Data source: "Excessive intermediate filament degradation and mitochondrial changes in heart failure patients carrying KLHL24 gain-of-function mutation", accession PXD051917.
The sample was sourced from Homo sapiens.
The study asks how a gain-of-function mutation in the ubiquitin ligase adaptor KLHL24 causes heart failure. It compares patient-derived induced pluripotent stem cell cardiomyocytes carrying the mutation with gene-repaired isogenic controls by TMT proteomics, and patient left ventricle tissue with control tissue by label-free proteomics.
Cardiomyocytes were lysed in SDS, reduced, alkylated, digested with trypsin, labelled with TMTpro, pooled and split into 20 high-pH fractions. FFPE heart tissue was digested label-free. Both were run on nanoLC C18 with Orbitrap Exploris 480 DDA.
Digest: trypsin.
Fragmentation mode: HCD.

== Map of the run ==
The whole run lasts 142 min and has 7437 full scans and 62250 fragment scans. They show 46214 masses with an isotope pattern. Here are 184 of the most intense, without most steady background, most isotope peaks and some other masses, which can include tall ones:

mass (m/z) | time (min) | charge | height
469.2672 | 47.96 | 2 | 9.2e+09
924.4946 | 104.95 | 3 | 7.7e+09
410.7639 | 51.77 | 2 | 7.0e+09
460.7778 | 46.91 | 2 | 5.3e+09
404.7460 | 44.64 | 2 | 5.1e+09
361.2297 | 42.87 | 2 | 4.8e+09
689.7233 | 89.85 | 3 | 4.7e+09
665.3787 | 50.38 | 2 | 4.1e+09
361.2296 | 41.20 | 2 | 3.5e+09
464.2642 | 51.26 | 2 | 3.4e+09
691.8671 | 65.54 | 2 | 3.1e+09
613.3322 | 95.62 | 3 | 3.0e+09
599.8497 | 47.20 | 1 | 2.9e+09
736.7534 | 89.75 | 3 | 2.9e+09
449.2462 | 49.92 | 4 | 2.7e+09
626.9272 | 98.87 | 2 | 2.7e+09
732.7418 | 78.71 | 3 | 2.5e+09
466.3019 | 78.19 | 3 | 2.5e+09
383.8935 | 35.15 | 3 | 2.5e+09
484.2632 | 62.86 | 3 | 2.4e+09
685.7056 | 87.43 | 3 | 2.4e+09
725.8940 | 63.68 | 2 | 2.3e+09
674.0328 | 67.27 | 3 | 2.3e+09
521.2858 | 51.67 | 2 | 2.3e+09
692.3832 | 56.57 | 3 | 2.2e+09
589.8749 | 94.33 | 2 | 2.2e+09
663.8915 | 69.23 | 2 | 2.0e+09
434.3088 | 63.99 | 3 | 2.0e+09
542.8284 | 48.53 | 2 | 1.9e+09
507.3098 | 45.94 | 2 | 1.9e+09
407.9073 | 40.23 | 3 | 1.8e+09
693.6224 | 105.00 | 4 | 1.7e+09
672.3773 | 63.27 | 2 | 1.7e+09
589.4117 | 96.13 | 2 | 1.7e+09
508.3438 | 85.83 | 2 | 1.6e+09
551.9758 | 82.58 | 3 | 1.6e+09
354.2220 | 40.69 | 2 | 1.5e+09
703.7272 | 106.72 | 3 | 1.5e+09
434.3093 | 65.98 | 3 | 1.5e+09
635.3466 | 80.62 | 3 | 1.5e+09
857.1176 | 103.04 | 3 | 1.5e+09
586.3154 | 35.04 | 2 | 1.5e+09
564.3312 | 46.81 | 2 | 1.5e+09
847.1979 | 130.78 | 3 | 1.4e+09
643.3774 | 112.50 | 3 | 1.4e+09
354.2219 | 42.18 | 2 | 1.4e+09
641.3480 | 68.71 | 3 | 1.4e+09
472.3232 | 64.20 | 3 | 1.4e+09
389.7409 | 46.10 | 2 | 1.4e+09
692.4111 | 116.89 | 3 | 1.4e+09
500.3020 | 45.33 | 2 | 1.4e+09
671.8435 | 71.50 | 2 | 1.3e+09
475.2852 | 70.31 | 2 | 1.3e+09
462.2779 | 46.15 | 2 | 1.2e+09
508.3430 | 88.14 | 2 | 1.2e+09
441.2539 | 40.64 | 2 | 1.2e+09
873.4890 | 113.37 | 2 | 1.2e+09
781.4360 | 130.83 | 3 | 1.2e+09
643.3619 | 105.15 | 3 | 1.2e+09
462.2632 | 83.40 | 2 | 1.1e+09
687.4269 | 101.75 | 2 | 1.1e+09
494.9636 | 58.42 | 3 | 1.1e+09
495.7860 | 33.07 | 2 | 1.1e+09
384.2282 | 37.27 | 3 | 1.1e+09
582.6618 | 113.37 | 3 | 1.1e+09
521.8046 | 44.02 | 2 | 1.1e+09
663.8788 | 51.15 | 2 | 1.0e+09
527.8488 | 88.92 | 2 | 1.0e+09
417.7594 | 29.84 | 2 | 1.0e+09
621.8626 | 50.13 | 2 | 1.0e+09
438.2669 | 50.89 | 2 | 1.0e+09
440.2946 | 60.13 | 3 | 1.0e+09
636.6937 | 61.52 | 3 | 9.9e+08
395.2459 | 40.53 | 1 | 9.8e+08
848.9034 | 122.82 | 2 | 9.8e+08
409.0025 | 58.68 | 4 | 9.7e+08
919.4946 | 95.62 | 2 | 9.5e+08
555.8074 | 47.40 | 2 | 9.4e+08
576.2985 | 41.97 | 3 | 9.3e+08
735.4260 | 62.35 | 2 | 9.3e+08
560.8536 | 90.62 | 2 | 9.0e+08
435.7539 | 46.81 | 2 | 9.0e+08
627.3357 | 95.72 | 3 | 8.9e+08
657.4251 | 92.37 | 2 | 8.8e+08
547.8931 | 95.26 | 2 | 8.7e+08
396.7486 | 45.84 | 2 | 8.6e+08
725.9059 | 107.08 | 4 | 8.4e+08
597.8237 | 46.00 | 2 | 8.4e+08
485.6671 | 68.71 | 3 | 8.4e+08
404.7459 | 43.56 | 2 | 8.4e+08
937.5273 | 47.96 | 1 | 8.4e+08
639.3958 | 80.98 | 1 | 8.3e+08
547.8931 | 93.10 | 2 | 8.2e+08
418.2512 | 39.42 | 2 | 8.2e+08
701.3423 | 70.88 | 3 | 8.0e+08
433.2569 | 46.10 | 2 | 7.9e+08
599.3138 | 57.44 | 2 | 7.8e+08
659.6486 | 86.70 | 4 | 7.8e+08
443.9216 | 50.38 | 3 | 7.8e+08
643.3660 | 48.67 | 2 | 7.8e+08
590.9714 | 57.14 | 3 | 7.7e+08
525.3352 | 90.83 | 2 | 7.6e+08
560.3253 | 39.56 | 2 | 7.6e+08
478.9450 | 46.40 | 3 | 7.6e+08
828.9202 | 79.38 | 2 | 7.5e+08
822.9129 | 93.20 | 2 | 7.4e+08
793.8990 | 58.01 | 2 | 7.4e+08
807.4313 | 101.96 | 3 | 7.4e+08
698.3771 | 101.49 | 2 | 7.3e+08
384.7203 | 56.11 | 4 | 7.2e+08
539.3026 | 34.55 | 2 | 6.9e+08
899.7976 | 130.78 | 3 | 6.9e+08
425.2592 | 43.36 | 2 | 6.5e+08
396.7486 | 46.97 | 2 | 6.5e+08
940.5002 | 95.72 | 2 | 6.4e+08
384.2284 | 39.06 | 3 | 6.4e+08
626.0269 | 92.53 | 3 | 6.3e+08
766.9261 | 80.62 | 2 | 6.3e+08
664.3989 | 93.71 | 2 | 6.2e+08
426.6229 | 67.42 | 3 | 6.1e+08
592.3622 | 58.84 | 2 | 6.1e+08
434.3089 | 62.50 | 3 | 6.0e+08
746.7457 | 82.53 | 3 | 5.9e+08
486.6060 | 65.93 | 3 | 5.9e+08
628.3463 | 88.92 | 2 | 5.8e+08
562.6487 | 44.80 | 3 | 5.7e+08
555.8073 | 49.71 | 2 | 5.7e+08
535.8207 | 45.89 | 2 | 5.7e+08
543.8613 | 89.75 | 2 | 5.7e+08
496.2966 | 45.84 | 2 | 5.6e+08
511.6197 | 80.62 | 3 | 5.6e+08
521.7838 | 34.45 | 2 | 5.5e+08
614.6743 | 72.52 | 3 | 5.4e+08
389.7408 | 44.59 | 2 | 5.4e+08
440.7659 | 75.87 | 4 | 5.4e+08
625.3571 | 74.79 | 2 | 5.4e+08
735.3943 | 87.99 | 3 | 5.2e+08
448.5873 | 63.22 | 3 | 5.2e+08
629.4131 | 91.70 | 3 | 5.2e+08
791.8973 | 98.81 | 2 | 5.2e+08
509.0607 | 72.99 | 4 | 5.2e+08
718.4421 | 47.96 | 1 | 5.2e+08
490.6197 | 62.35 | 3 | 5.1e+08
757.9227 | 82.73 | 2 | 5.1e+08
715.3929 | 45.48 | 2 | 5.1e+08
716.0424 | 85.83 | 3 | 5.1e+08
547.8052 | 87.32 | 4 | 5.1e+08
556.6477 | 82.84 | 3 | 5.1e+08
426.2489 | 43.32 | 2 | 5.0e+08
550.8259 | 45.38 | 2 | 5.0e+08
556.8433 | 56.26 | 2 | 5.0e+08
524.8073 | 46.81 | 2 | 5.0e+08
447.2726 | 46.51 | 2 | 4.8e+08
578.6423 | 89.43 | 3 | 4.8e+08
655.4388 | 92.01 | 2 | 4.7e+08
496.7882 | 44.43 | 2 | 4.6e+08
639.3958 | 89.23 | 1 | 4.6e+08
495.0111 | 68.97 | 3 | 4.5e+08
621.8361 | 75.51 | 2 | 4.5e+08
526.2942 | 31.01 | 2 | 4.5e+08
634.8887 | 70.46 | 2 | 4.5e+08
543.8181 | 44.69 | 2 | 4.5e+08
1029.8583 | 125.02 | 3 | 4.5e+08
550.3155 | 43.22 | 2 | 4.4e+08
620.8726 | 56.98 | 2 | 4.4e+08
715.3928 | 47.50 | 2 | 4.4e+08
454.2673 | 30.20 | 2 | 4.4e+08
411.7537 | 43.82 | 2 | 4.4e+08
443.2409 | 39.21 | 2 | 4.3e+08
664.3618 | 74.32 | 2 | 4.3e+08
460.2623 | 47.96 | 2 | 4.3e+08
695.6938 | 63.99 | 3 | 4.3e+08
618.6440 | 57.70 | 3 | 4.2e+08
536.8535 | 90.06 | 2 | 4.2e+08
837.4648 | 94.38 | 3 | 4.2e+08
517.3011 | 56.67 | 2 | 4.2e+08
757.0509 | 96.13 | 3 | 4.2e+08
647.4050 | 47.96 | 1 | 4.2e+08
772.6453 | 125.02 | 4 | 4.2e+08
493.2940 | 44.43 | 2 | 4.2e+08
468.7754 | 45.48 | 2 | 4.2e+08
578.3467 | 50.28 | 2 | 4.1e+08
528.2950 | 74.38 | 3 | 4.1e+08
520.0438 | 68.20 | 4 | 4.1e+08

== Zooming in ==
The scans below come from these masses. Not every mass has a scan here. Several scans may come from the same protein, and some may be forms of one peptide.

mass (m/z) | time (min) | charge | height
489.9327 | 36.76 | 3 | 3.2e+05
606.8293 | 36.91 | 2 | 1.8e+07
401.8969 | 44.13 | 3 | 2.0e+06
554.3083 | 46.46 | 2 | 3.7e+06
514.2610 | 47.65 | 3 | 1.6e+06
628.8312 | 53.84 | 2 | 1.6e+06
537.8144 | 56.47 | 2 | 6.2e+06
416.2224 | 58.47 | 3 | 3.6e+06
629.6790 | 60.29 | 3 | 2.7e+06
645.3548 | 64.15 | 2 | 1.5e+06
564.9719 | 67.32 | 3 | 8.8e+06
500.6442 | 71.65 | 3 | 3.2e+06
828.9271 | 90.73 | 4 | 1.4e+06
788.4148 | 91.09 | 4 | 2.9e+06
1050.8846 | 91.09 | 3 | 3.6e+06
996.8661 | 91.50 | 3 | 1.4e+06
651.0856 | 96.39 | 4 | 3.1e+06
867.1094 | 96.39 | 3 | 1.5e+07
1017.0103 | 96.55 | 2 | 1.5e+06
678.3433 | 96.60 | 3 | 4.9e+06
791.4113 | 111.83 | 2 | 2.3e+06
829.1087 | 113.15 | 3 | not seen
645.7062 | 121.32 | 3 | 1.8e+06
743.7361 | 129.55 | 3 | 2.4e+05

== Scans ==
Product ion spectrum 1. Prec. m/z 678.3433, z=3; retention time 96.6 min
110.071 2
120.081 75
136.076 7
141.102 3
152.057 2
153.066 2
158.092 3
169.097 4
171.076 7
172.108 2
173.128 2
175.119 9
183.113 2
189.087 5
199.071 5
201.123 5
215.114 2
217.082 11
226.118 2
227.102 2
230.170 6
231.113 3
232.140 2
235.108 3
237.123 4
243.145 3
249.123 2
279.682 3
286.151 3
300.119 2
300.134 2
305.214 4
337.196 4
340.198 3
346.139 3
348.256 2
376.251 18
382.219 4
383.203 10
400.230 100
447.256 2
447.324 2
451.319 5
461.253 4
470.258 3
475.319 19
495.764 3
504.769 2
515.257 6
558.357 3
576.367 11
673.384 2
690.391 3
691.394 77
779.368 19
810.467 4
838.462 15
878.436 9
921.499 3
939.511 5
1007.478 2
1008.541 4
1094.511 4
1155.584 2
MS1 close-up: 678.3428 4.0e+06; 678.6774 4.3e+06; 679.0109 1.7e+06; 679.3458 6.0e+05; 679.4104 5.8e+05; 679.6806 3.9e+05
Best candidate: (tmtpro)-AVTDFTSEVTYDPAGR
Chance of being right: 99%
Source protein: Tryptophan--tRNA ligase, mitochondrial (WARS2, Q9UGM6)
Peak annotations: 120.081 = Imm-F, 136.076 = Imm-Y, 141.102 = int PA-CO, 158.092 = y1-NH3, 169.097 = int PA, 171.076 = int TS-H2O, 173.128 = int VT-CO, 175.119 = y1, 183.113 = int VT-H2O, 189.087 = int TS, 199.071 = int TD-H2O, 201.123 = int VT, 215.114 = y2-NH3, 217.082 = int TD, 226.118 = int PAG, 231.113 = int FT-H2O, 232.140 = y2, 249.123 = int FT, 286.151 = y3-NH3, 305.214 = cleaved tag, 348.256 = a1, 376.251 = b1, 382.219 = y4-H2O, 383.203 = y4-NH3, 400.230 = y4, 447.324 = a2, 475.319 = b2, 515.257 = y5, 558.357 = b3-H2O, 576.367 = b3, 673.384 = b4-H2O, 691.394 = b4, 779.368 = y7, 810.467 = a5, 838.462 = b5, 878.436 = y8, 921.499 = b6-H2O, 939.511 = b6, 1007.478 = y9, 1094.511 = y10, 1155.584 = b8

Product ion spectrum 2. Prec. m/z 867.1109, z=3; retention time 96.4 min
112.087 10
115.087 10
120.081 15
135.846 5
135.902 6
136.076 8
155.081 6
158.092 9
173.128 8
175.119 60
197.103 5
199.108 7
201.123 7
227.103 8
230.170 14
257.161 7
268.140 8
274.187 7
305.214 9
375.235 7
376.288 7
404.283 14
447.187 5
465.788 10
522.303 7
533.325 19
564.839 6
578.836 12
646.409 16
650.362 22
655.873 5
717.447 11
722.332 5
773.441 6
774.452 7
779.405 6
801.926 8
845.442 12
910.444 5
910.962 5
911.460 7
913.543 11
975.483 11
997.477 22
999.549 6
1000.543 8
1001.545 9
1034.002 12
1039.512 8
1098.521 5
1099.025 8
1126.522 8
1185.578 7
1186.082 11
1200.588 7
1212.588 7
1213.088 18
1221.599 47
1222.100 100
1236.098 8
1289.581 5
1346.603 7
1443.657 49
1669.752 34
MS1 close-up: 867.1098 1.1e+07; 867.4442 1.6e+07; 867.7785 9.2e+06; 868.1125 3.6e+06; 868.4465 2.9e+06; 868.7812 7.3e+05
Best candidate: (tmtpro)-VELAGRPEPGYESMEQFTVR
Chance of being right: 99%
Source protein: Tripartite motif-containing protein 54 (TRIM54, Q9BYV2)
Peak annotations: 112.087 = Imm-R-NH3, 120.081 = Imm-F, 136.076 = Imm-Y, 155.081 = int PG, 158.092 = y1-NH3, 173.128 = int TV-CO, 175.119 = y1, 199.108 = int PE-CO, 201.123 = int TV, 227.103 = int PE, 257.161 = y2-NH3, 274.187 = y2, 305.214 = cleaved tag, 375.235 = y3, 376.288 = a1, 404.283 = b1, 447.187 = int EPGY, 465.788 = b6++, 522.303 = y4, 533.325 = b2, 578.836 = b8++, 646.409 = b3, 650.362 = y5, 655.873 = b10++, 717.447 = b4, 722.332 = y12++, 779.405 = y6, 801.926 = b12++, 845.442 = b13++, 910.444 = y7, 910.962 = b14++, 911.460 = b14++ iso1, 913.543 = b6-NH3, 975.483 = b15++, 997.477 = y8, 1034.002 = y18++, 1039.512 = b16++, 1098.521 = y19++, 1099.025 = y19++ iso1, 1126.522 = y9, 1289.581 = y10, 1346.603 = y11, 1443.657 = y12, 1669.752 = y14

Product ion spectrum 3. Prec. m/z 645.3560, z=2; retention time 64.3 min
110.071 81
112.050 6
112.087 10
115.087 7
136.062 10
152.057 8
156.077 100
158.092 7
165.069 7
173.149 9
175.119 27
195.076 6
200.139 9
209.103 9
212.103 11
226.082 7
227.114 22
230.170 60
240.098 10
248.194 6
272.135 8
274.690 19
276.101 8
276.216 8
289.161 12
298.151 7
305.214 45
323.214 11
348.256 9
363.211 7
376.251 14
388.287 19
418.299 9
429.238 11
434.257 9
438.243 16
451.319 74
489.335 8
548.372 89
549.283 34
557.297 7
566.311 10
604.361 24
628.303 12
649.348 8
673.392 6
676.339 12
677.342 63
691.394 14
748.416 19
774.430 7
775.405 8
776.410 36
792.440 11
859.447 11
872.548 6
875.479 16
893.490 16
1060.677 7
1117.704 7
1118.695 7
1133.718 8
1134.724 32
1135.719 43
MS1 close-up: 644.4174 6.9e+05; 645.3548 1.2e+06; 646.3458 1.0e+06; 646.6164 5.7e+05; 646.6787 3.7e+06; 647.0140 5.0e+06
Best candidate: (tmtpro)-ALDSTTVAAH
Chance of being right: 99%
Source protein: Cysteine and glycine-rich protein 3 (CSRP3, P50461)
Peak annotations: 110.071 = Imm-H, 156.077 = y1, 209.103 = y2-H2O, 227.114 = y2, 298.151 = y3, 305.214 = cleaved tag, 348.256 = a1, 376.251 = b1, 489.335 = b2, 604.361 = b3, 691.394 = b4, 774.430 = b5-H2O, 792.440 = b5, 875.479 = b6-H2O, 893.490 = b6

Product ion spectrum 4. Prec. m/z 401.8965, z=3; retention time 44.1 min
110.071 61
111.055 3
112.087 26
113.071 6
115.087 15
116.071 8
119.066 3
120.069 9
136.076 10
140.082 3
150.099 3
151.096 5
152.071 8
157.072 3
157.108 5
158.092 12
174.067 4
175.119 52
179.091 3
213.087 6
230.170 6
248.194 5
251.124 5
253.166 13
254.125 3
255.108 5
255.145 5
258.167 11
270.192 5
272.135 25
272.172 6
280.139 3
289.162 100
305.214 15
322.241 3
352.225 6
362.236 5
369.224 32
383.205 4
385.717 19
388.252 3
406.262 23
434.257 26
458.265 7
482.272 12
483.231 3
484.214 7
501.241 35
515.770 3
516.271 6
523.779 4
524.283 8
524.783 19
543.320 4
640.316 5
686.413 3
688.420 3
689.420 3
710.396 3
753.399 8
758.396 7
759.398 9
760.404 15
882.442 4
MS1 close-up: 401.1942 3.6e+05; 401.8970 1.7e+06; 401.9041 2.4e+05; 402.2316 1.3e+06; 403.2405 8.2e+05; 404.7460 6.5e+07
Best candidate: (tmtpro)-ELRPDNR
Chance of being right: 95%
Source protein: Actin-binding protein WASF3 (WASF3, Q9UPY6)
Peak annotations: 112.087 = Imm-R-NH3, 157.108 = y1-H2O, 158.092 = y1-NH3, 175.119 = y1, 213.087 = int PD, 251.124 = y4++, 270.192 = int LR, 272.135 = y2-NH3, 289.162 = y2, 305.214 = cleaved tag, 352.225 = b3++, 385.717 = y6++, 406.262 = a1, 434.257 = b1, 458.265 = b5++, 482.272 = int LRPD, 483.231 = y4-H2O, 484.214 = y4-NH3, 501.241 = y4, 640.316 = y5-NH3, 686.413 = b3-NH3, 753.399 = y6-NH3

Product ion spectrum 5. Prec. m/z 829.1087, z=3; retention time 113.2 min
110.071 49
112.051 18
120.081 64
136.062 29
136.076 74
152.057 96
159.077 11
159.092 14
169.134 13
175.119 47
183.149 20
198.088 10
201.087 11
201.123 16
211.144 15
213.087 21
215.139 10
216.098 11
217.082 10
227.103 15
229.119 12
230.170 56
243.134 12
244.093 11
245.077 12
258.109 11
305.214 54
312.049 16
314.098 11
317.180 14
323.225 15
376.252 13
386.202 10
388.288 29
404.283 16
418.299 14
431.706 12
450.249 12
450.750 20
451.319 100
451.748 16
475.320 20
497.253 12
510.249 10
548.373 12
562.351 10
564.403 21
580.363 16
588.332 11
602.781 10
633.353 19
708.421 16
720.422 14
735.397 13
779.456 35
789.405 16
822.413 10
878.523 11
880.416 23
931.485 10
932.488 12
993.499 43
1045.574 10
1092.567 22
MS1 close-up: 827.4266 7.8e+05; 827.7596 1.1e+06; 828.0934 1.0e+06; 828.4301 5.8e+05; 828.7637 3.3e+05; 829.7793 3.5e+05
Best candidate: (tmtpro)-QEASC(cam)LVDDTLAVAQEK(tmtpro)
Chance of being right: 99%
Source protein: BTB/POZ domain-containing protein KCTD20 (KCTD20, Q7Z5Y7)
Peak annotations: 305.214 = cleaved tag, 451.319 = y1, 562.351 = y2-H2O, 580.363 = y2, 633.353 = b3, 708.421 = y3, 779.456 = y4, 878.523 = y5, 880.416 = b5, 993.499 = b6, 1092.567 = b7

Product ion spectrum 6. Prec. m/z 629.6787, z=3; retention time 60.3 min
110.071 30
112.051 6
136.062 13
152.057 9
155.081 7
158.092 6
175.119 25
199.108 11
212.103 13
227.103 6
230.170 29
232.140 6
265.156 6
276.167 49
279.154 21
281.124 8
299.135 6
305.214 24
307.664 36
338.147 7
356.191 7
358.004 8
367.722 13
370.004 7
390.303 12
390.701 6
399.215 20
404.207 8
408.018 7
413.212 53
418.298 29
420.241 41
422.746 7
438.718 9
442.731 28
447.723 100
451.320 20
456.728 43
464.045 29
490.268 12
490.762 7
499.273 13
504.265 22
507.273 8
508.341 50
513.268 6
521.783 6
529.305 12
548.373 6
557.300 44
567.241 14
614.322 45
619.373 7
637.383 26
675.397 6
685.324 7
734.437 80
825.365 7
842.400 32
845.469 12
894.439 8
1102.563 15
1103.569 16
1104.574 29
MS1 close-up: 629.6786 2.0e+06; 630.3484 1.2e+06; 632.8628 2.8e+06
Best candidate: (tmtpro)-DHGPNSLQPEGK(tmtpro)
Chance of being right: 99%
Source protein: Prospero homeobox protein 1 (PROX1, Q92786)
Peak annotations: 110.071 = Imm-H, 155.081 = int GP, 199.108 = int PE-CO, 212.103 = int PN, 227.103 = int PE, 279.154 = b2++, 281.124 = int PNS-H2O, 299.135 = int PNS, 305.214 = cleaved tag, 307.664 = b3++, 356.191 = b4++, 367.722 = y4++, 404.207 = b5-H2O++, 413.212 = b5++, 420.241 = b1, 422.746 = y5-H2O++, 447.723 = b6-H2O++, 451.320 = y1, 456.728 = b6++, 504.265 = b7-H2O++, 508.341 = y2, 513.268 = b7++, 529.305 = a2, 557.300 = b2, 614.322 = b3, 619.373 = y3-H2O, 637.383 = y3, 734.437 = y4, 845.469 = y5-NH3, 894.439 = b6-H2O

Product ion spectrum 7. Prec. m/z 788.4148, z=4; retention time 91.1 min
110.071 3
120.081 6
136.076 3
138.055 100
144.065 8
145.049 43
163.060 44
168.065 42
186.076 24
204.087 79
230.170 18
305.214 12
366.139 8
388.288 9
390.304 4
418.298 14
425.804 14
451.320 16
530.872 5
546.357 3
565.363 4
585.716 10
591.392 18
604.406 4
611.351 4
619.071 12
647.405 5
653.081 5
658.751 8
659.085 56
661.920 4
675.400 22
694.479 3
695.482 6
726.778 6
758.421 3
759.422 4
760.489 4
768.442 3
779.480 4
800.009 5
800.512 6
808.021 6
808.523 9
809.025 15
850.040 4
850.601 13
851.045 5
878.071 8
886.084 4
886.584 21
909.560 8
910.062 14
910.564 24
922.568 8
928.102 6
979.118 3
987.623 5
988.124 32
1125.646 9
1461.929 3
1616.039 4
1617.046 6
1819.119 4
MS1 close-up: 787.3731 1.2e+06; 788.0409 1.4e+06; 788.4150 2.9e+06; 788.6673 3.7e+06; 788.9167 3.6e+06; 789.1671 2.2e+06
Best candidate: (tmtpro)-LK(tmtpro)PLFN(HexNAc2Hex6)K(tmtpro)
Chance of being right: 90%
Source protein: Cation-dependent mannose-6-phosphate receptor (M6PR, P20645)
Peak annotations: 120.081 = Imm-F, 138.055 = HexNAc fragment oxonium, 144.065 = HexNAc fragment oxonium, 168.065 = HexNAc-2H2O oxonium, 186.076 = HexNAc-H2O oxonium, 204.087 = HexNAc oxonium, 305.214 = cleaved tag, 366.139 = HexHexNAc oxonium, 390.304 = a1, 418.298 = b1, 425.804 = b2++, 451.320 = y1, 530.872 = b4++, 565.363 = y2, 591.392 = Y0+++, 604.406 = b5++, 659.085 = Y1+++, 726.778 = Y2+++, 850.601 = b2, 886.584 = Y0++, 922.568 = y5, 988.124 = Y1++

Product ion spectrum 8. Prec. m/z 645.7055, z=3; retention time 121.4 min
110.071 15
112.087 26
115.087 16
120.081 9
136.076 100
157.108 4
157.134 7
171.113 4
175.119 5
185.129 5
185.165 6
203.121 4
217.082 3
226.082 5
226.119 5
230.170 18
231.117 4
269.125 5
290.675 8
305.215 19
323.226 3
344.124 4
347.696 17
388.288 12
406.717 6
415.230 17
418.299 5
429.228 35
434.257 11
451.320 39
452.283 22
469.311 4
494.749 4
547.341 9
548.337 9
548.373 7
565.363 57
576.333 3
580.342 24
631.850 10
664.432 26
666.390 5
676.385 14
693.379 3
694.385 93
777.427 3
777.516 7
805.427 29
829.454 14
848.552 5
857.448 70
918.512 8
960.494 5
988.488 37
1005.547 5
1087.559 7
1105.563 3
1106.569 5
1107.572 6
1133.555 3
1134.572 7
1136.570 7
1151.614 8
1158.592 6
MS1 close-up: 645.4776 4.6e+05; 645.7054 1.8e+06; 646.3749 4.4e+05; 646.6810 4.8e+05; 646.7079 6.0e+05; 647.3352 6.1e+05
Best candidate: (tmtpro)-FQNYMVALVNK(tmtpro)
Chance of being right: 99%
Source protein: Autophagy-related protein 9A (ATG9A, Q7Z3C6)
Peak annotations: 120.081 = Imm-F, 136.076 = Imm-Y, 157.134 = int AL-CO, 171.113 = int VA, 185.129 = int AL, 203.121 = int MV-CO, 231.117 = int MV, 305.215 = cleaved tag, 451.320 = y1, 452.283 = b1, 548.337 = y2-NH3, 565.363 = y2, 580.342 = b2, 664.432 = y3, 666.390 = a3, 694.385 = b3, 777.516 = y4, 829.454 = a4, 848.552 = y5, 857.448 = b4, 960.494 = a5, 988.488 = b5, 1087.559 = b6, 1158.592 = b7

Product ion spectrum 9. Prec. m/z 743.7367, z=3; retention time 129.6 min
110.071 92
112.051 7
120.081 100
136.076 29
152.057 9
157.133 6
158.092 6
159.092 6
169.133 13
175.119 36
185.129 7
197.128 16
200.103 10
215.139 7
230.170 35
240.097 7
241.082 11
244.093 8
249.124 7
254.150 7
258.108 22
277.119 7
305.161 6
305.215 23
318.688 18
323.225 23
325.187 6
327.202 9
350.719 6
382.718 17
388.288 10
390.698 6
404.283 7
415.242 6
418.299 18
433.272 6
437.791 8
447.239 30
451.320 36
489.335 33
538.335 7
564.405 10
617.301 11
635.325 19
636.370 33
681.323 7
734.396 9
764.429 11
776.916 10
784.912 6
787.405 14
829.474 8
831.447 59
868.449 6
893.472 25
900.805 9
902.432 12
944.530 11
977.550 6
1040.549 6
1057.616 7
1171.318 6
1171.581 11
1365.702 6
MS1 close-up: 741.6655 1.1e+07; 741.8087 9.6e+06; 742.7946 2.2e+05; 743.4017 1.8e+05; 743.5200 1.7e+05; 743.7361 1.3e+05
Best candidate: no confident match

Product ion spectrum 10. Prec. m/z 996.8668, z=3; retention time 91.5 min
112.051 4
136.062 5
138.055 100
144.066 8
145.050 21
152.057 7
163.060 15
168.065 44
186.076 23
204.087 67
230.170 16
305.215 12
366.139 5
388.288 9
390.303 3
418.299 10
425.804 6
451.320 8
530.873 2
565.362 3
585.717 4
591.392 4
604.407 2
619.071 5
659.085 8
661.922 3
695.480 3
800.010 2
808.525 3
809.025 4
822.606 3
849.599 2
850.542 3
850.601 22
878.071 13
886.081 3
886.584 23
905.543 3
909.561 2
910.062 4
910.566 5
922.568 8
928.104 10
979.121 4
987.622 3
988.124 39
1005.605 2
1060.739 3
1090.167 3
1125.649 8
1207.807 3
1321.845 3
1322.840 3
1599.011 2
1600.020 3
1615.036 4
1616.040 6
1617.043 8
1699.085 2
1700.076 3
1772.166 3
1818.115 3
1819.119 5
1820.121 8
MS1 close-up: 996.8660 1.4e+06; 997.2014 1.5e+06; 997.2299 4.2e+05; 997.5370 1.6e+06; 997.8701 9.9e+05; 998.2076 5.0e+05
Best candidate: (tmtpro)-LK(tmtpro)PLFN(HexNAc2Hex5)K(tmtpro)
Chance of being right: 90%
Source protein: Cation-dependent mannose-6-phosphate receptor (M6PR, P20645)
Peak annotations: 138.055 = HexNAc fragment oxonium, 144.066 = HexNAc fragment oxonium, 168.065 = HexNAc-2H2O oxonium, 186.076 = HexNAc-H2O oxonium, 204.087 = HexNAc oxonium, 305.215 = cleaved tag, 366.139 = HexHexNAc oxonium, 390.303 = a1, 418.299 = b1, 425.804 = b2++, 451.320 = y1, 530.873 = b4++, 565.362 = y2, 591.392 = Y0+++, 604.407 = b5++, 659.085 = Y1+++, 822.606 = a2, 850.601 = b2, 886.584 = Y0++, 905.543 = y5-NH3, 922.568 = y5, 988.124 = Y1++, 1060.739 = b4, 1207.807 = b5, 1321.845 = b6, 1322.840 = b6 iso1, 1772.166 = Y0

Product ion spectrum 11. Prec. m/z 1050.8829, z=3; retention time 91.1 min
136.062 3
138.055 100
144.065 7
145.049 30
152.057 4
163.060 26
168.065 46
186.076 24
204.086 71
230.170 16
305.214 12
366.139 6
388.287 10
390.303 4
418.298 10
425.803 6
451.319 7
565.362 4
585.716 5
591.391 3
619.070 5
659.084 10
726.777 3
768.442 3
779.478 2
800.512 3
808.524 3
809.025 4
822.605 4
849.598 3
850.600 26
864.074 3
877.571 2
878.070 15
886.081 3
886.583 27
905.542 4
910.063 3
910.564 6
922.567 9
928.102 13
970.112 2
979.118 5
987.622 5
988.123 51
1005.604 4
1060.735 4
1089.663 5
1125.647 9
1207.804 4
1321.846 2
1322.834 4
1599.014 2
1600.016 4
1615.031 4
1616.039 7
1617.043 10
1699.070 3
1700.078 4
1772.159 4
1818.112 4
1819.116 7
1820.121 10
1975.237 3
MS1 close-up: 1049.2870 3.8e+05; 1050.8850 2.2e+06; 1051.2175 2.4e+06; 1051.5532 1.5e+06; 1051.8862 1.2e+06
Best candidate: (tmtpro)-LK(tmtpro)PLFN(HexNAc2Hex6)K(tmtpro)
Chance of being right: 90%
Source protein: Cation-dependent mannose-6-phosphate receptor (M6PR, P20645)
Peak annotations: 138.055 = HexNAc fragment oxonium, 144.065 = HexNAc fragment oxonium, 168.065 = HexNAc-2H2O oxonium, 186.076 = HexNAc-H2O oxonium, 204.086 = HexNAc oxonium, 305.214 = cleaved tag, 366.139 = HexHexNAc oxonium, 390.303 = a1, 418.298 = b1, 425.803 = b2++, 451.319 = y1, 565.362 = y2, 591.391 = Y0+++, 659.084 = Y1+++, 726.777 = Y2+++, 822.605 = a2, 850.600 = b2, 886.583 = Y0++, 905.542 = y5-NH3, 922.567 = y5, 988.123 = Y1++, 1060.735 = b4, 1089.663 = Y2++, 1207.804 = b5, 1321.846 = b6, 1772.159 = Y0, 1975.237 = Y1

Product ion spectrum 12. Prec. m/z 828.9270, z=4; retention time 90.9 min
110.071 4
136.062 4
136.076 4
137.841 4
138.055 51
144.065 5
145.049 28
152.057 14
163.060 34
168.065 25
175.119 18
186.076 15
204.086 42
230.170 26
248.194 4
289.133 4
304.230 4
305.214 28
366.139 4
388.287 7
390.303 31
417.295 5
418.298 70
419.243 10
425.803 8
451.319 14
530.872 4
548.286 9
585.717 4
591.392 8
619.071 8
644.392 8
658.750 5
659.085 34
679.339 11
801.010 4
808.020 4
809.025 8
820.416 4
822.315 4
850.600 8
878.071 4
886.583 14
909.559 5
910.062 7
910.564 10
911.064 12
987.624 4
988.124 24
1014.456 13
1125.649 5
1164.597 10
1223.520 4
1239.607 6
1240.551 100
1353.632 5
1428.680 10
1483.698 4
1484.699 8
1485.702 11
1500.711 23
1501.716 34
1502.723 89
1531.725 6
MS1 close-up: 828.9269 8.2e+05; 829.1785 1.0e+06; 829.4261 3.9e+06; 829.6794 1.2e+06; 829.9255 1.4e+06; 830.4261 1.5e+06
Best candidate: (tmtpro)-LK(tmtpro)PLFN(HexNAc2Hex7)K(tmtpro)
Chance of being right: 90%
Source protein: Cation-dependent mannose-6-phosphate receptor (M6PR, P20645)
Peak annotations: 138.055 = HexNAc fragment oxonium, 144.065 = HexNAc fragment oxonium, 168.065 = HexNAc-2H2O oxonium, 186.076 = HexNAc-H2O oxonium, 204.086 = HexNAc oxonium, 305.214 = cleaved tag, 366.139 = HexHexNAc oxonium, 390.303 = a1, 417.295 = b2-NH3++, 418.298 = b1, 425.803 = b2++, 451.319 = y1, 530.872 = b4++, 591.392 = Y0+++, 659.085 = Y1+++, 850.600 = b2, 886.583 = Y0++, 988.124 = Y1++

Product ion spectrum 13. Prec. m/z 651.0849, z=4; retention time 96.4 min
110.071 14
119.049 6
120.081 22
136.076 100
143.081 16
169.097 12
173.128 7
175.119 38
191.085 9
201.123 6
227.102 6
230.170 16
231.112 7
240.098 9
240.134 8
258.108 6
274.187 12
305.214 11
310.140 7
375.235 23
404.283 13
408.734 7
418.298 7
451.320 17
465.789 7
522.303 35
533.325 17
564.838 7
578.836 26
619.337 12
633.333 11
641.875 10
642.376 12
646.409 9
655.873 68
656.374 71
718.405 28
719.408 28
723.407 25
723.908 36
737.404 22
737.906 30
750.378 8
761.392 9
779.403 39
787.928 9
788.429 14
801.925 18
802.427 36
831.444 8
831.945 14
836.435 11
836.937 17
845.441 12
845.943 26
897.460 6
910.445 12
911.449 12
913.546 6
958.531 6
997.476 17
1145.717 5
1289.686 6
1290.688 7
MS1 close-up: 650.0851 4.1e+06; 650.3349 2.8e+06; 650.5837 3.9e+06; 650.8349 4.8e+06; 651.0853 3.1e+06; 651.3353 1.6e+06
Best candidate: (tmtpro)-VELAGRPEPGYESMEQFTVR picked at isotope +2
Chance of being right: 99%
Source protein: Tripartite motif-containing protein 54 (TRIM54, Q9BYV2)
Peak annotations: 120.081 = Imm-F, 136.076 = Imm-Y, 173.128 = int TV-CO, 175.119 = y1, 201.123 = int TV, 227.102 = int PE, 240.098 = int EQ-H2O, 258.108 = int EQ, 274.187 = y2, 305.214 = cleaved tag, 375.235 = y3, 404.283 = b1, 465.789 = b6++, 522.303 = y4, 533.325 = b2, 578.836 = b8++, 633.333 = y5-NH3, 646.409 = b3, 655.873 = b10++, 656.374 = b10++ iso1, 737.404 = b11++, 737.906 = b11++ iso1, 761.392 = y6-H2O, 779.403 = y6, 801.925 = b12++, 802.427 = b12++ iso1, 836.435 = b13-H2O++, 836.937 = b13-H2O++ iso1, 845.441 = b13++, 845.943 = b13++ iso1, 910.445 = y7, 911.449 = y7 iso1, 913.546 = b6-NH3, 997.476 = y8

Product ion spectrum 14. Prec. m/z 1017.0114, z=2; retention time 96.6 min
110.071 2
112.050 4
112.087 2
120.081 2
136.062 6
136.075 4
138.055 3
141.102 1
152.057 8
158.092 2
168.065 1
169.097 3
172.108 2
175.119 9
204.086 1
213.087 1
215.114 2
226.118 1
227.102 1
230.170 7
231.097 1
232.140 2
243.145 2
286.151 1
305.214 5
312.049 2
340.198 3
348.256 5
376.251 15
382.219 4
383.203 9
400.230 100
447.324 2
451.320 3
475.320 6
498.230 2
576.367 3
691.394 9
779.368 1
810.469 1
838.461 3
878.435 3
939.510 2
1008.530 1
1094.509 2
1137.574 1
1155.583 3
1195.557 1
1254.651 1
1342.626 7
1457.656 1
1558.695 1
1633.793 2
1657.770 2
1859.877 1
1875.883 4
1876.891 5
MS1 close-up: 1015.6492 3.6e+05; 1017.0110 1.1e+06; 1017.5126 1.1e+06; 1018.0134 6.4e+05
The same neutral mass as scan 1, at another charge and at about the same time. Shared peaks include that scan's b6, b8, y1, y2, y4, y7, y8 and y10.
Best candidate: (tmtpro)-AVTDFTSEVTYDPAGR
Chance of being right: 99%
Source protein: Tryptophan--tRNA ligase, mitochondrial (WARS2, Q9UGM6)
Peak annotations: 112.087 = Imm-R-NH3, 120.081 = Imm-F, 136.075 = Imm-Y, 141.102 = int PA-CO, 158.092 = y1-NH3, 169.097 = int PA, 175.119 = y1, 213.087 = int DP, 215.114 = y2-NH3, 226.118 = int PAG, 232.140 = y2, 286.151 = y3-NH3, 305.214 = cleaved tag, 348.256 = a1, 376.251 = b1, 382.219 = y4-H2O, 383.203 = y4-NH3, 400.230 = y4, 447.324 = a2, 475.320 = b2, 498.230 = y5-NH3, 576.367 = b3, 691.394 = b4, 779.368 = y7, 810.469 = a5, 838.461 = b5, 878.435 = y8, 939.510 = b6, 1008.530 = b7-H2O, 1094.509 = y10, 1137.574 = b8-H2O, 1155.583 = b8, 1195.557 = y11, 1254.651 = b9, 1342.626 = y12, 1457.656 = y13, 1558.695 = y14, 1633.793 = b12, 1657.770 = y15

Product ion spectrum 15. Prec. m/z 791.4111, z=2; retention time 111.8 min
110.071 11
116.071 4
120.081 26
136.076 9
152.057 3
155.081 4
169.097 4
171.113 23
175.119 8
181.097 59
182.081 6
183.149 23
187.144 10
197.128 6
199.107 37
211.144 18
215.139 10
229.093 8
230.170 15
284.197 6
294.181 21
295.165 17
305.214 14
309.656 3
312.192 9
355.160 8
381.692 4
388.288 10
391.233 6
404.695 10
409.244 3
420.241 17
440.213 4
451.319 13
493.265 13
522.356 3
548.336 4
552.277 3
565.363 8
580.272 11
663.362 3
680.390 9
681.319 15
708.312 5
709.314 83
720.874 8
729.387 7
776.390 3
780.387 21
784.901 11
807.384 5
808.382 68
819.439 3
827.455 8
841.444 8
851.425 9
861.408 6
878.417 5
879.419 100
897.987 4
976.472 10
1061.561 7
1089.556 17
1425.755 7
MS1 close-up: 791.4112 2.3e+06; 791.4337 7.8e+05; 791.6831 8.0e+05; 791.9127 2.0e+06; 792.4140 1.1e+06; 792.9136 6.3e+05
Best candidate: (tmtpro)-DC(cam)EVAPLPTIY
Chance of being right: 99%
Source protein: Tripartite motif-containing protein 54 (TRIM54, Q9BYV2)
Peak annotations: 136.076 = Imm-Y, 169.097 = int AP, 171.113 = int VA, 181.097 = int PT-H2O, 182.081 = y1, 183.149 = int PL-CO, 187.144 = int TI-CO, 197.128 = int TI-H2O, 199.107 = int PT, 211.144 = int PL, 215.139 = int TI, 294.181 = int LPT-H2O, 295.165 = y2, 305.214 = cleaved tag, 312.192 = int LPT, 409.244 = int PLPT, 420.241 = b1, 493.265 = y4, 552.277 = a2, 580.272 = b2, 681.319 = a3, 709.314 = b3, 780.387 = a4, 808.382 = b4, 851.425 = a5, 861.408 = b5-H2O, 879.419 = b5, 976.472 = b6, 1061.561 = a7, 1089.556 = b7

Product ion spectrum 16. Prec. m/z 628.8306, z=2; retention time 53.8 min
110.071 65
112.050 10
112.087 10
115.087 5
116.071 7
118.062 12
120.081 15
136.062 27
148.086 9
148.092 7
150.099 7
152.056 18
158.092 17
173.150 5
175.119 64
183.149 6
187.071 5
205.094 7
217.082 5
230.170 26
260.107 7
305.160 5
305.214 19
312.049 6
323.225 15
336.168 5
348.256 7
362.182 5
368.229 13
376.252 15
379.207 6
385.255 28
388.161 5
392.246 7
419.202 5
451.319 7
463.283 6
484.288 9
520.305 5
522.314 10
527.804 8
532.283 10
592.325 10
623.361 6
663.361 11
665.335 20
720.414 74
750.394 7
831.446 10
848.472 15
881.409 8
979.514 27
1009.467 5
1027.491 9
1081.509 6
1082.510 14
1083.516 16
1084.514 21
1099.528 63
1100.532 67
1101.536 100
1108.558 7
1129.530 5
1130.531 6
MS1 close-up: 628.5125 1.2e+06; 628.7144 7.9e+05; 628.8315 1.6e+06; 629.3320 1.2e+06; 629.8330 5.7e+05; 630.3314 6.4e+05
Best candidate: (tmtpro)-ASEASQGFR
Chance of being right: 99%
Source protein: E3 ubiquitin-protein ligase MARCHF7 (MARCHF7, Q9H992)
Peak annotations: 112.087 = Imm-R-NH3, 120.081 = Imm-F, 158.092 = y1-NH3, 175.119 = y1, 305.160 = y2-NH3, 305.214 = cleaved tag, 348.256 = a1, 362.182 = y3-NH3, 376.252 = b1, 379.207 = y3, 463.283 = b2, 592.325 = b3, 663.361 = b4, 665.335 = y6, 750.394 = b5, 881.409 = y8

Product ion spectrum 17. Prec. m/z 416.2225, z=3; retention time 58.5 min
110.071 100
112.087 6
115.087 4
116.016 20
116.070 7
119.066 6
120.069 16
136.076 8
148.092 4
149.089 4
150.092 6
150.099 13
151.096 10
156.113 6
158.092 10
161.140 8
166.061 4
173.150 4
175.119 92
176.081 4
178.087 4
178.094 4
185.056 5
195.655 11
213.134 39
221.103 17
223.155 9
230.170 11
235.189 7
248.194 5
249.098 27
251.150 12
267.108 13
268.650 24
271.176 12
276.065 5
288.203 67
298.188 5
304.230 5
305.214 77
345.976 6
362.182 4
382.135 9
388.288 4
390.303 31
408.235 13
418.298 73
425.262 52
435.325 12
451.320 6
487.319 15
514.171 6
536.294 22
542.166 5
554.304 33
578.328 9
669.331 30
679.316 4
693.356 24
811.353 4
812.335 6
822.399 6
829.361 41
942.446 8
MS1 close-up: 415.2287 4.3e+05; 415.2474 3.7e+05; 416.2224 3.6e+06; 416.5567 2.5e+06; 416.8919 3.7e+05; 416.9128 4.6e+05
Best candidate: (tmtpro)-LC(cam)DEHLR
Chance of being right: 99%
Source protein: Prospero homeobox protein 1 (PROX1, Q92786)
Peak annotations: 110.071 = Imm-H, 112.087 = Imm-R-NH3, 158.092 = y1-NH3, 175.119 = y1, 213.134 = y3++, 223.155 = int HL-CO, 249.098 = int EH-H2O, 251.150 = int HL, 267.108 = int EH, 268.650 = y4-H2O++, 271.176 = y2-NH3, 276.065 = int C(cam)D, 288.203 = y2, 305.214 = cleaved tag, 382.135 = int DEH, 390.303 = a1, 408.235 = y3-NH3, 418.298 = b1, 425.262 = y3, 536.294 = y4-H2O, 542.166 = int C(cam)DEH, 554.304 = y4, 578.328 = b2, 669.331 = y5, 693.356 = b3, 811.353 = y6-H2O, 812.335 = y6-NH3, 822.399 = b4, 829.361 = y6

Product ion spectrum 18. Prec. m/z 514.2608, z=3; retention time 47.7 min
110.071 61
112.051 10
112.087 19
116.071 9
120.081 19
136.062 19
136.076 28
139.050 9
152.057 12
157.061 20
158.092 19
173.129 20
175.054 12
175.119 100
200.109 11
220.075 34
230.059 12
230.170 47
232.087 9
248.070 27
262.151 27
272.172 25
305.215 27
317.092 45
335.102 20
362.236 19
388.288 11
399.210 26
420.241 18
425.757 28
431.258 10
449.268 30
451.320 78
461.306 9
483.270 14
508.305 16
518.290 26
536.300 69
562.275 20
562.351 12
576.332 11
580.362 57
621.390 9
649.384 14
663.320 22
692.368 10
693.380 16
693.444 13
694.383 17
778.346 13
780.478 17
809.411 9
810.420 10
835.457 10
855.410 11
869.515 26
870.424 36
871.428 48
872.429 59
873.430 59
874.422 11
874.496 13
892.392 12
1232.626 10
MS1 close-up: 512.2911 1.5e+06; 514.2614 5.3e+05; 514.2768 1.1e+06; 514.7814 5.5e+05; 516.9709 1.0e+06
Best candidate: (tmtpro)-GSSLNDTYHSR
Chance of being right: 99%
Source protein: E3 ubiquitin-protein ligase MARCHF7 (MARCHF7, Q9H992)
Peak annotations: 110.071 = Imm-H, 112.087 = Imm-R-NH3, 136.076 = Imm-Y, 158.092 = y1-NH3, 175.119 = y1, 200.109 = y3++, 262.151 = y2, 305.215 = cleaved tag, 362.236 = b1, 399.210 = y3, 431.258 = b2-H2O, 449.268 = b2, 508.305 = a3, 518.290 = b3-H2O, 536.300 = b3, 562.275 = y4, 621.390 = a4, 649.384 = b4, 663.320 = y5, 778.346 = y6, 892.392 = y7

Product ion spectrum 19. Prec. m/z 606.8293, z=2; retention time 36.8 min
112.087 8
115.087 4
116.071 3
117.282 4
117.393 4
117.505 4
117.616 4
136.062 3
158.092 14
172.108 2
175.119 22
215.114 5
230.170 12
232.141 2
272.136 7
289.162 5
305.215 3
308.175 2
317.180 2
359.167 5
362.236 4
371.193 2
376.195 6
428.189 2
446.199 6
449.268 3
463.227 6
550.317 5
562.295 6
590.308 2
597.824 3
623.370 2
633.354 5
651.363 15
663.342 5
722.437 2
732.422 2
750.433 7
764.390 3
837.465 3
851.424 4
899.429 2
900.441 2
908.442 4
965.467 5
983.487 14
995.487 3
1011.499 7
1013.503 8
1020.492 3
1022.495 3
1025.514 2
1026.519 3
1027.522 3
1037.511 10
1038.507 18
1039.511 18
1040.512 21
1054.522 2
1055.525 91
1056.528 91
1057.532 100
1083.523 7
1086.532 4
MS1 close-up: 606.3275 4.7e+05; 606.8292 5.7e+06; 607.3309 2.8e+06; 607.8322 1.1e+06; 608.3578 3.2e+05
Best candidate: (tmtpro)-GSTTVSSGGR
Chance of being right: 99%
Source protein: Tripartite motif-containing protein 54 (TRIM54, Q9BYV2)
Peak annotations: 112.087 = Imm-R-NH3, 158.092 = y1-NH3, 175.119 = y1, 215.114 = y2-NH3, 232.141 = y2, 272.136 = y3-NH3, 289.162 = y3, 305.215 = cleaved tag, 359.167 = y4-NH3, 362.236 = b1, 376.195 = y4, 446.199 = y5-NH3, 449.268 = b2, 463.227 = y5, 550.317 = b3, 562.295 = y6, 597.824 = prec-H2O++, 623.370 = a4, 633.354 = b4-H2O, 651.363 = b4, 663.342 = y7, 722.437 = a5, 732.422 = b5-H2O, 750.433 = b5, 764.390 = y8, 837.465 = b6, 851.424 = y9

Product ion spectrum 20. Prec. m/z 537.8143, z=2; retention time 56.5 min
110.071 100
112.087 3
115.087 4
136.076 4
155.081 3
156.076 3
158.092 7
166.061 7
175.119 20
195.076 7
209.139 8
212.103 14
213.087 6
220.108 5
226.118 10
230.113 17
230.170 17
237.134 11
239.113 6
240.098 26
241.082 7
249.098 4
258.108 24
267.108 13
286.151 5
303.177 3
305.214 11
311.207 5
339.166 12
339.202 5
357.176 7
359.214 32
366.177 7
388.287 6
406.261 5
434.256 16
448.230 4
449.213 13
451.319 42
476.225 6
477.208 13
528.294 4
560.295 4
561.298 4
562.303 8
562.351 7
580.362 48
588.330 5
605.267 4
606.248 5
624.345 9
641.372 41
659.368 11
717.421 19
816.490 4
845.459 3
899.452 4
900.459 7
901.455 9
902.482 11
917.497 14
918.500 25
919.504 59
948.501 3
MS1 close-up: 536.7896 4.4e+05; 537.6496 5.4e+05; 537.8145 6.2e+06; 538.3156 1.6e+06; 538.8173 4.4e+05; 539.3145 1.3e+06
Best candidate: (tmtpro)-EPGALGAR
Chance of being right: 90%
Source protein: Autophagy-related protein 9A (ATG9A, Q7Z3C6) (or a close relative)
Peak annotations: 112.087 = Imm-R-NH3, 158.092 = y1-NH3, 175.119 = y1, 286.151 = y3-NH3, 303.177 = y3, 305.214 = cleaved tag, 406.261 = a1, 434.256 = b1, 588.330 = b3, 624.345 = y7-NH3, 641.372 = y7, 659.368 = b4

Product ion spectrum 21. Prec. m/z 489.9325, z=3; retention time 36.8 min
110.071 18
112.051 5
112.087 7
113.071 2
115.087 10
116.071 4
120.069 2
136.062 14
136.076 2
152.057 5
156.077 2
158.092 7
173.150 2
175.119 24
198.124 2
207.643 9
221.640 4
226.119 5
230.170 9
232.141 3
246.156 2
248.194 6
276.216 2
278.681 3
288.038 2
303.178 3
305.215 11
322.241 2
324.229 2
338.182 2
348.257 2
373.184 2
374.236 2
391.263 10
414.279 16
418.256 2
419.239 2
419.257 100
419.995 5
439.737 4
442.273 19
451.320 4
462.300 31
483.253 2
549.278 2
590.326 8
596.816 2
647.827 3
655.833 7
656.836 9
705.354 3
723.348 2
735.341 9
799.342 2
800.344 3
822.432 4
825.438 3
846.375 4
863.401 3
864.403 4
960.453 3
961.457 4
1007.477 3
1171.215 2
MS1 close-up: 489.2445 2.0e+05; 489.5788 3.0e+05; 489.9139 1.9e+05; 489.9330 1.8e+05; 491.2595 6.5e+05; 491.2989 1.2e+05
Best candidate: (tmtpro)-RSSQDSLNTR
Chance of being right: 90%
Source protein: E3 ubiquitin-protein ligase MARCHF7 (MARCHF7, Q9H992)
Peak annotations: 112.087 = Imm-R-NH3, 158.092 = y1-NH3, 175.119 = y1, 305.215 = cleaved tag, 373.184 = y3-NH3, 439.737 = b5++, 483.253 = b6++, 590.326 = y5, 596.816 = b8++, 705.354 = y6, 1007.477 = y9

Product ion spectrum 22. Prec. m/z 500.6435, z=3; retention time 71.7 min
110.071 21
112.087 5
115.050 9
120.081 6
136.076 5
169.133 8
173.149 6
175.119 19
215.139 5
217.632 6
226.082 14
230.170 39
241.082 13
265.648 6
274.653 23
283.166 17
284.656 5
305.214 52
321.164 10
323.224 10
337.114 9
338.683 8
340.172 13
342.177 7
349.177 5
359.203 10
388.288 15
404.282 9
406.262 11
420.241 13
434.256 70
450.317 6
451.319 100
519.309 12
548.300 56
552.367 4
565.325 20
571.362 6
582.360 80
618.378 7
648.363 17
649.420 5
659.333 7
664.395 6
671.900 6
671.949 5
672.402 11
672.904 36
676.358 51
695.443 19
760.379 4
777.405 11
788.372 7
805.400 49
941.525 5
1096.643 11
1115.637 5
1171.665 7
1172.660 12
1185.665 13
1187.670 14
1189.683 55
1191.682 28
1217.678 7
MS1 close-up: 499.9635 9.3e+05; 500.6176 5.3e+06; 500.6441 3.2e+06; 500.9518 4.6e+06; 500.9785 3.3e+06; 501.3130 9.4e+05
Best candidate: (tmtpro)-VFSAK(tmtpro)PSR
Chance of being right: 85%
Other candidates: anything else, 15%
Source protein: Prospero homeobox protein 1 (PROX1, Q92786)
Peak annotations: 112.087 = Imm-R-NH3, 120.081 = Imm-F, 175.119 = y1, 305.214 = cleaved tag, 342.177 = y3-NH3, 359.203 = y3, 404.282 = b1, 571.362 = b5++, 1096.643 = y7

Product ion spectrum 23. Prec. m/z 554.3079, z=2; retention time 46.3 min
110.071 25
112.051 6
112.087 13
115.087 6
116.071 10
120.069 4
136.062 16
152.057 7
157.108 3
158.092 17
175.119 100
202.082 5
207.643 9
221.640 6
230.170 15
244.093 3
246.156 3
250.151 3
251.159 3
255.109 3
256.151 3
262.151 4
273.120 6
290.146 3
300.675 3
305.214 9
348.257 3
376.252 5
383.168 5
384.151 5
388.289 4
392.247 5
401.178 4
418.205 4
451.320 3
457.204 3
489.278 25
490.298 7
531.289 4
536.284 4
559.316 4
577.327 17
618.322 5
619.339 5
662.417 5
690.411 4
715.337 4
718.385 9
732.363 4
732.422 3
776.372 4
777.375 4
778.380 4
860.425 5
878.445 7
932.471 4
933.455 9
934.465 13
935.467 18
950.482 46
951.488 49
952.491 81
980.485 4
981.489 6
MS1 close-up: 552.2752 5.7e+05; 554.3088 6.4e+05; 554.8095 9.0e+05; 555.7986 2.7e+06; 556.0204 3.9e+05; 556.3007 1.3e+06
Best candidate: (tmtpro)-ANSLQDR
Chance of being right: 99%
Source protein: Actin-binding protein WASF3 (WASF3, Q9UPY6) (or a close relative)
Peak annotations: 112.087 = Imm-R-NH3, 157.108 = y1-H2O, 158.092 = y1-NH3, 175.119 = y1, 273.120 = y2-NH3, 290.146 = y2, 305.214 = cleaved tag, 348.257 = a1, 376.252 = b1, 401.178 = y3-NH3, 418.205 = y3, 490.298 = b2, 531.289 = y4, 559.316 = b3-H2O, 577.327 = b3, 618.322 = y5, 662.417 = a4, 690.411 = b4, 715.337 = y6-NH3, 732.363 = y6

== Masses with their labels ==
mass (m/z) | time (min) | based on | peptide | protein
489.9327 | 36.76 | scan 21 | (tmtpro)-RSSQDSLNTR | MARCHF7
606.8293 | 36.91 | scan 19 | (tmtpro)-GSTTVSSGGR | TRIM54
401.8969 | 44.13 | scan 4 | (tmtpro)-ELRPDNR | WASF3
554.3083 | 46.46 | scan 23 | (tmtpro)-ANSLQDR | WASF3 (or a close relative)
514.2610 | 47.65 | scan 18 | (tmtpro)-GSSLNDTYHSR | MARCHF7
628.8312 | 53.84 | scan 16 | (tmtpro)-ASEASQGFR | MARCHF7
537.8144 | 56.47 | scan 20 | (tmtpro)-EPGALGAR | ATG9A (or a close relative)
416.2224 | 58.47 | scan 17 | (tmtpro)-LC(cam)DEHLR | PROX1
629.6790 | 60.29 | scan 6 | (tmtpro)-DHGPNSLQPEGK(tmtpro) | PROX1
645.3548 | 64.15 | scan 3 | (tmtpro)-ALDSTTVAAH | CSRP3
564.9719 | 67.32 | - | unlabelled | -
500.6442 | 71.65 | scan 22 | (tmtpro)-VFSAK(tmtpro)PSR | PROX1
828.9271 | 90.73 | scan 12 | (tmtpro)-LK(tmtpro)PLFN(HexNAc2Hex7)K(tmtpro) | M6PR
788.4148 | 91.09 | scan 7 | (tmtpro)-LK(tmtpro)PLFN(HexNAc2Hex6)K(tmtpro) | M6PR
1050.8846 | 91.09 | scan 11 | (tmtpro)-LK(tmtpro)PLFN(HexNAc2Hex6)K(tmtpro) | M6PR
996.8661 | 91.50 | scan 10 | (tmtpro)-LK(tmtpro)PLFN(HexNAc2Hex5)K(tmtpro) | M6PR
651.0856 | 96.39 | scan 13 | (tmtpro)-VELAGRPEPGYESMEQFTVR picked at isotope +2 | TRIM54
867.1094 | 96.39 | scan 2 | (tmtpro)-VELAGRPEPGYESMEQFTVR | TRIM54
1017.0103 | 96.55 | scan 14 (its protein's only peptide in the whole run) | (tmtpro)-AVTDFTSEVTYDPAGR | WARS2 (rests on one peptide)
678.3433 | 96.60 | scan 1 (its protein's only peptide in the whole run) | (tmtpro)-AVTDFTSEVTYDPAGR | WARS2 (rests on one peptide)
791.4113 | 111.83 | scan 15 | (tmtpro)-DC(cam)EVAPLPTIY | TRIM54
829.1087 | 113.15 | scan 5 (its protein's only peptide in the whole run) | (tmtpro)-QEASC(cam)LVDDTLAVAQEK(tmtpro) | KCTD20 (rests on one peptide)
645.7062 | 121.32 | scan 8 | (tmtpro)-FQNYMVALVNK(tmtpro) | ATG9A
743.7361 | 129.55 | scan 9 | unlabelled | -

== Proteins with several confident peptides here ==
- Scans 2, 13, 15 and 19: 3 peptides of Tripartite motif-containing protein 54 (TRIM54, Q9BYV2). These scans cover residues 66-75, 157-167 and 296-315 of its 358 residues.
- Scans 4 and 23: 2 peptides of Actin-binding protein WASF3 (WASF3, Q9UPY6). These scans cover residues 66-72 and 213-219 of its 502 residues. 1 of the peptides could also come from a close relative.
- Scans 6, 17 and 22: 3 peptides of Prospero homeobox protein 1 (PROX1, Q92786). These scans cover residues 157-163, 335-346 and 370-377 of its 737 residues.
- Scans 8 and 20: 2 peptides of Autophagy-related protein 9A (ATG9A, Q7Z3C6). These scans cover residues 215-225 and 323-330 of its 839 residues. 1 of the peptides could also come from a close relative.
- Scans 16, 18 and 21: 3 peptides of E3 ubiquitin-protein ligase MARCHF7 (MARCHF7, Q9H992). These scans cover residues 30-40, 298-307 and 341-349 of its 704 residues.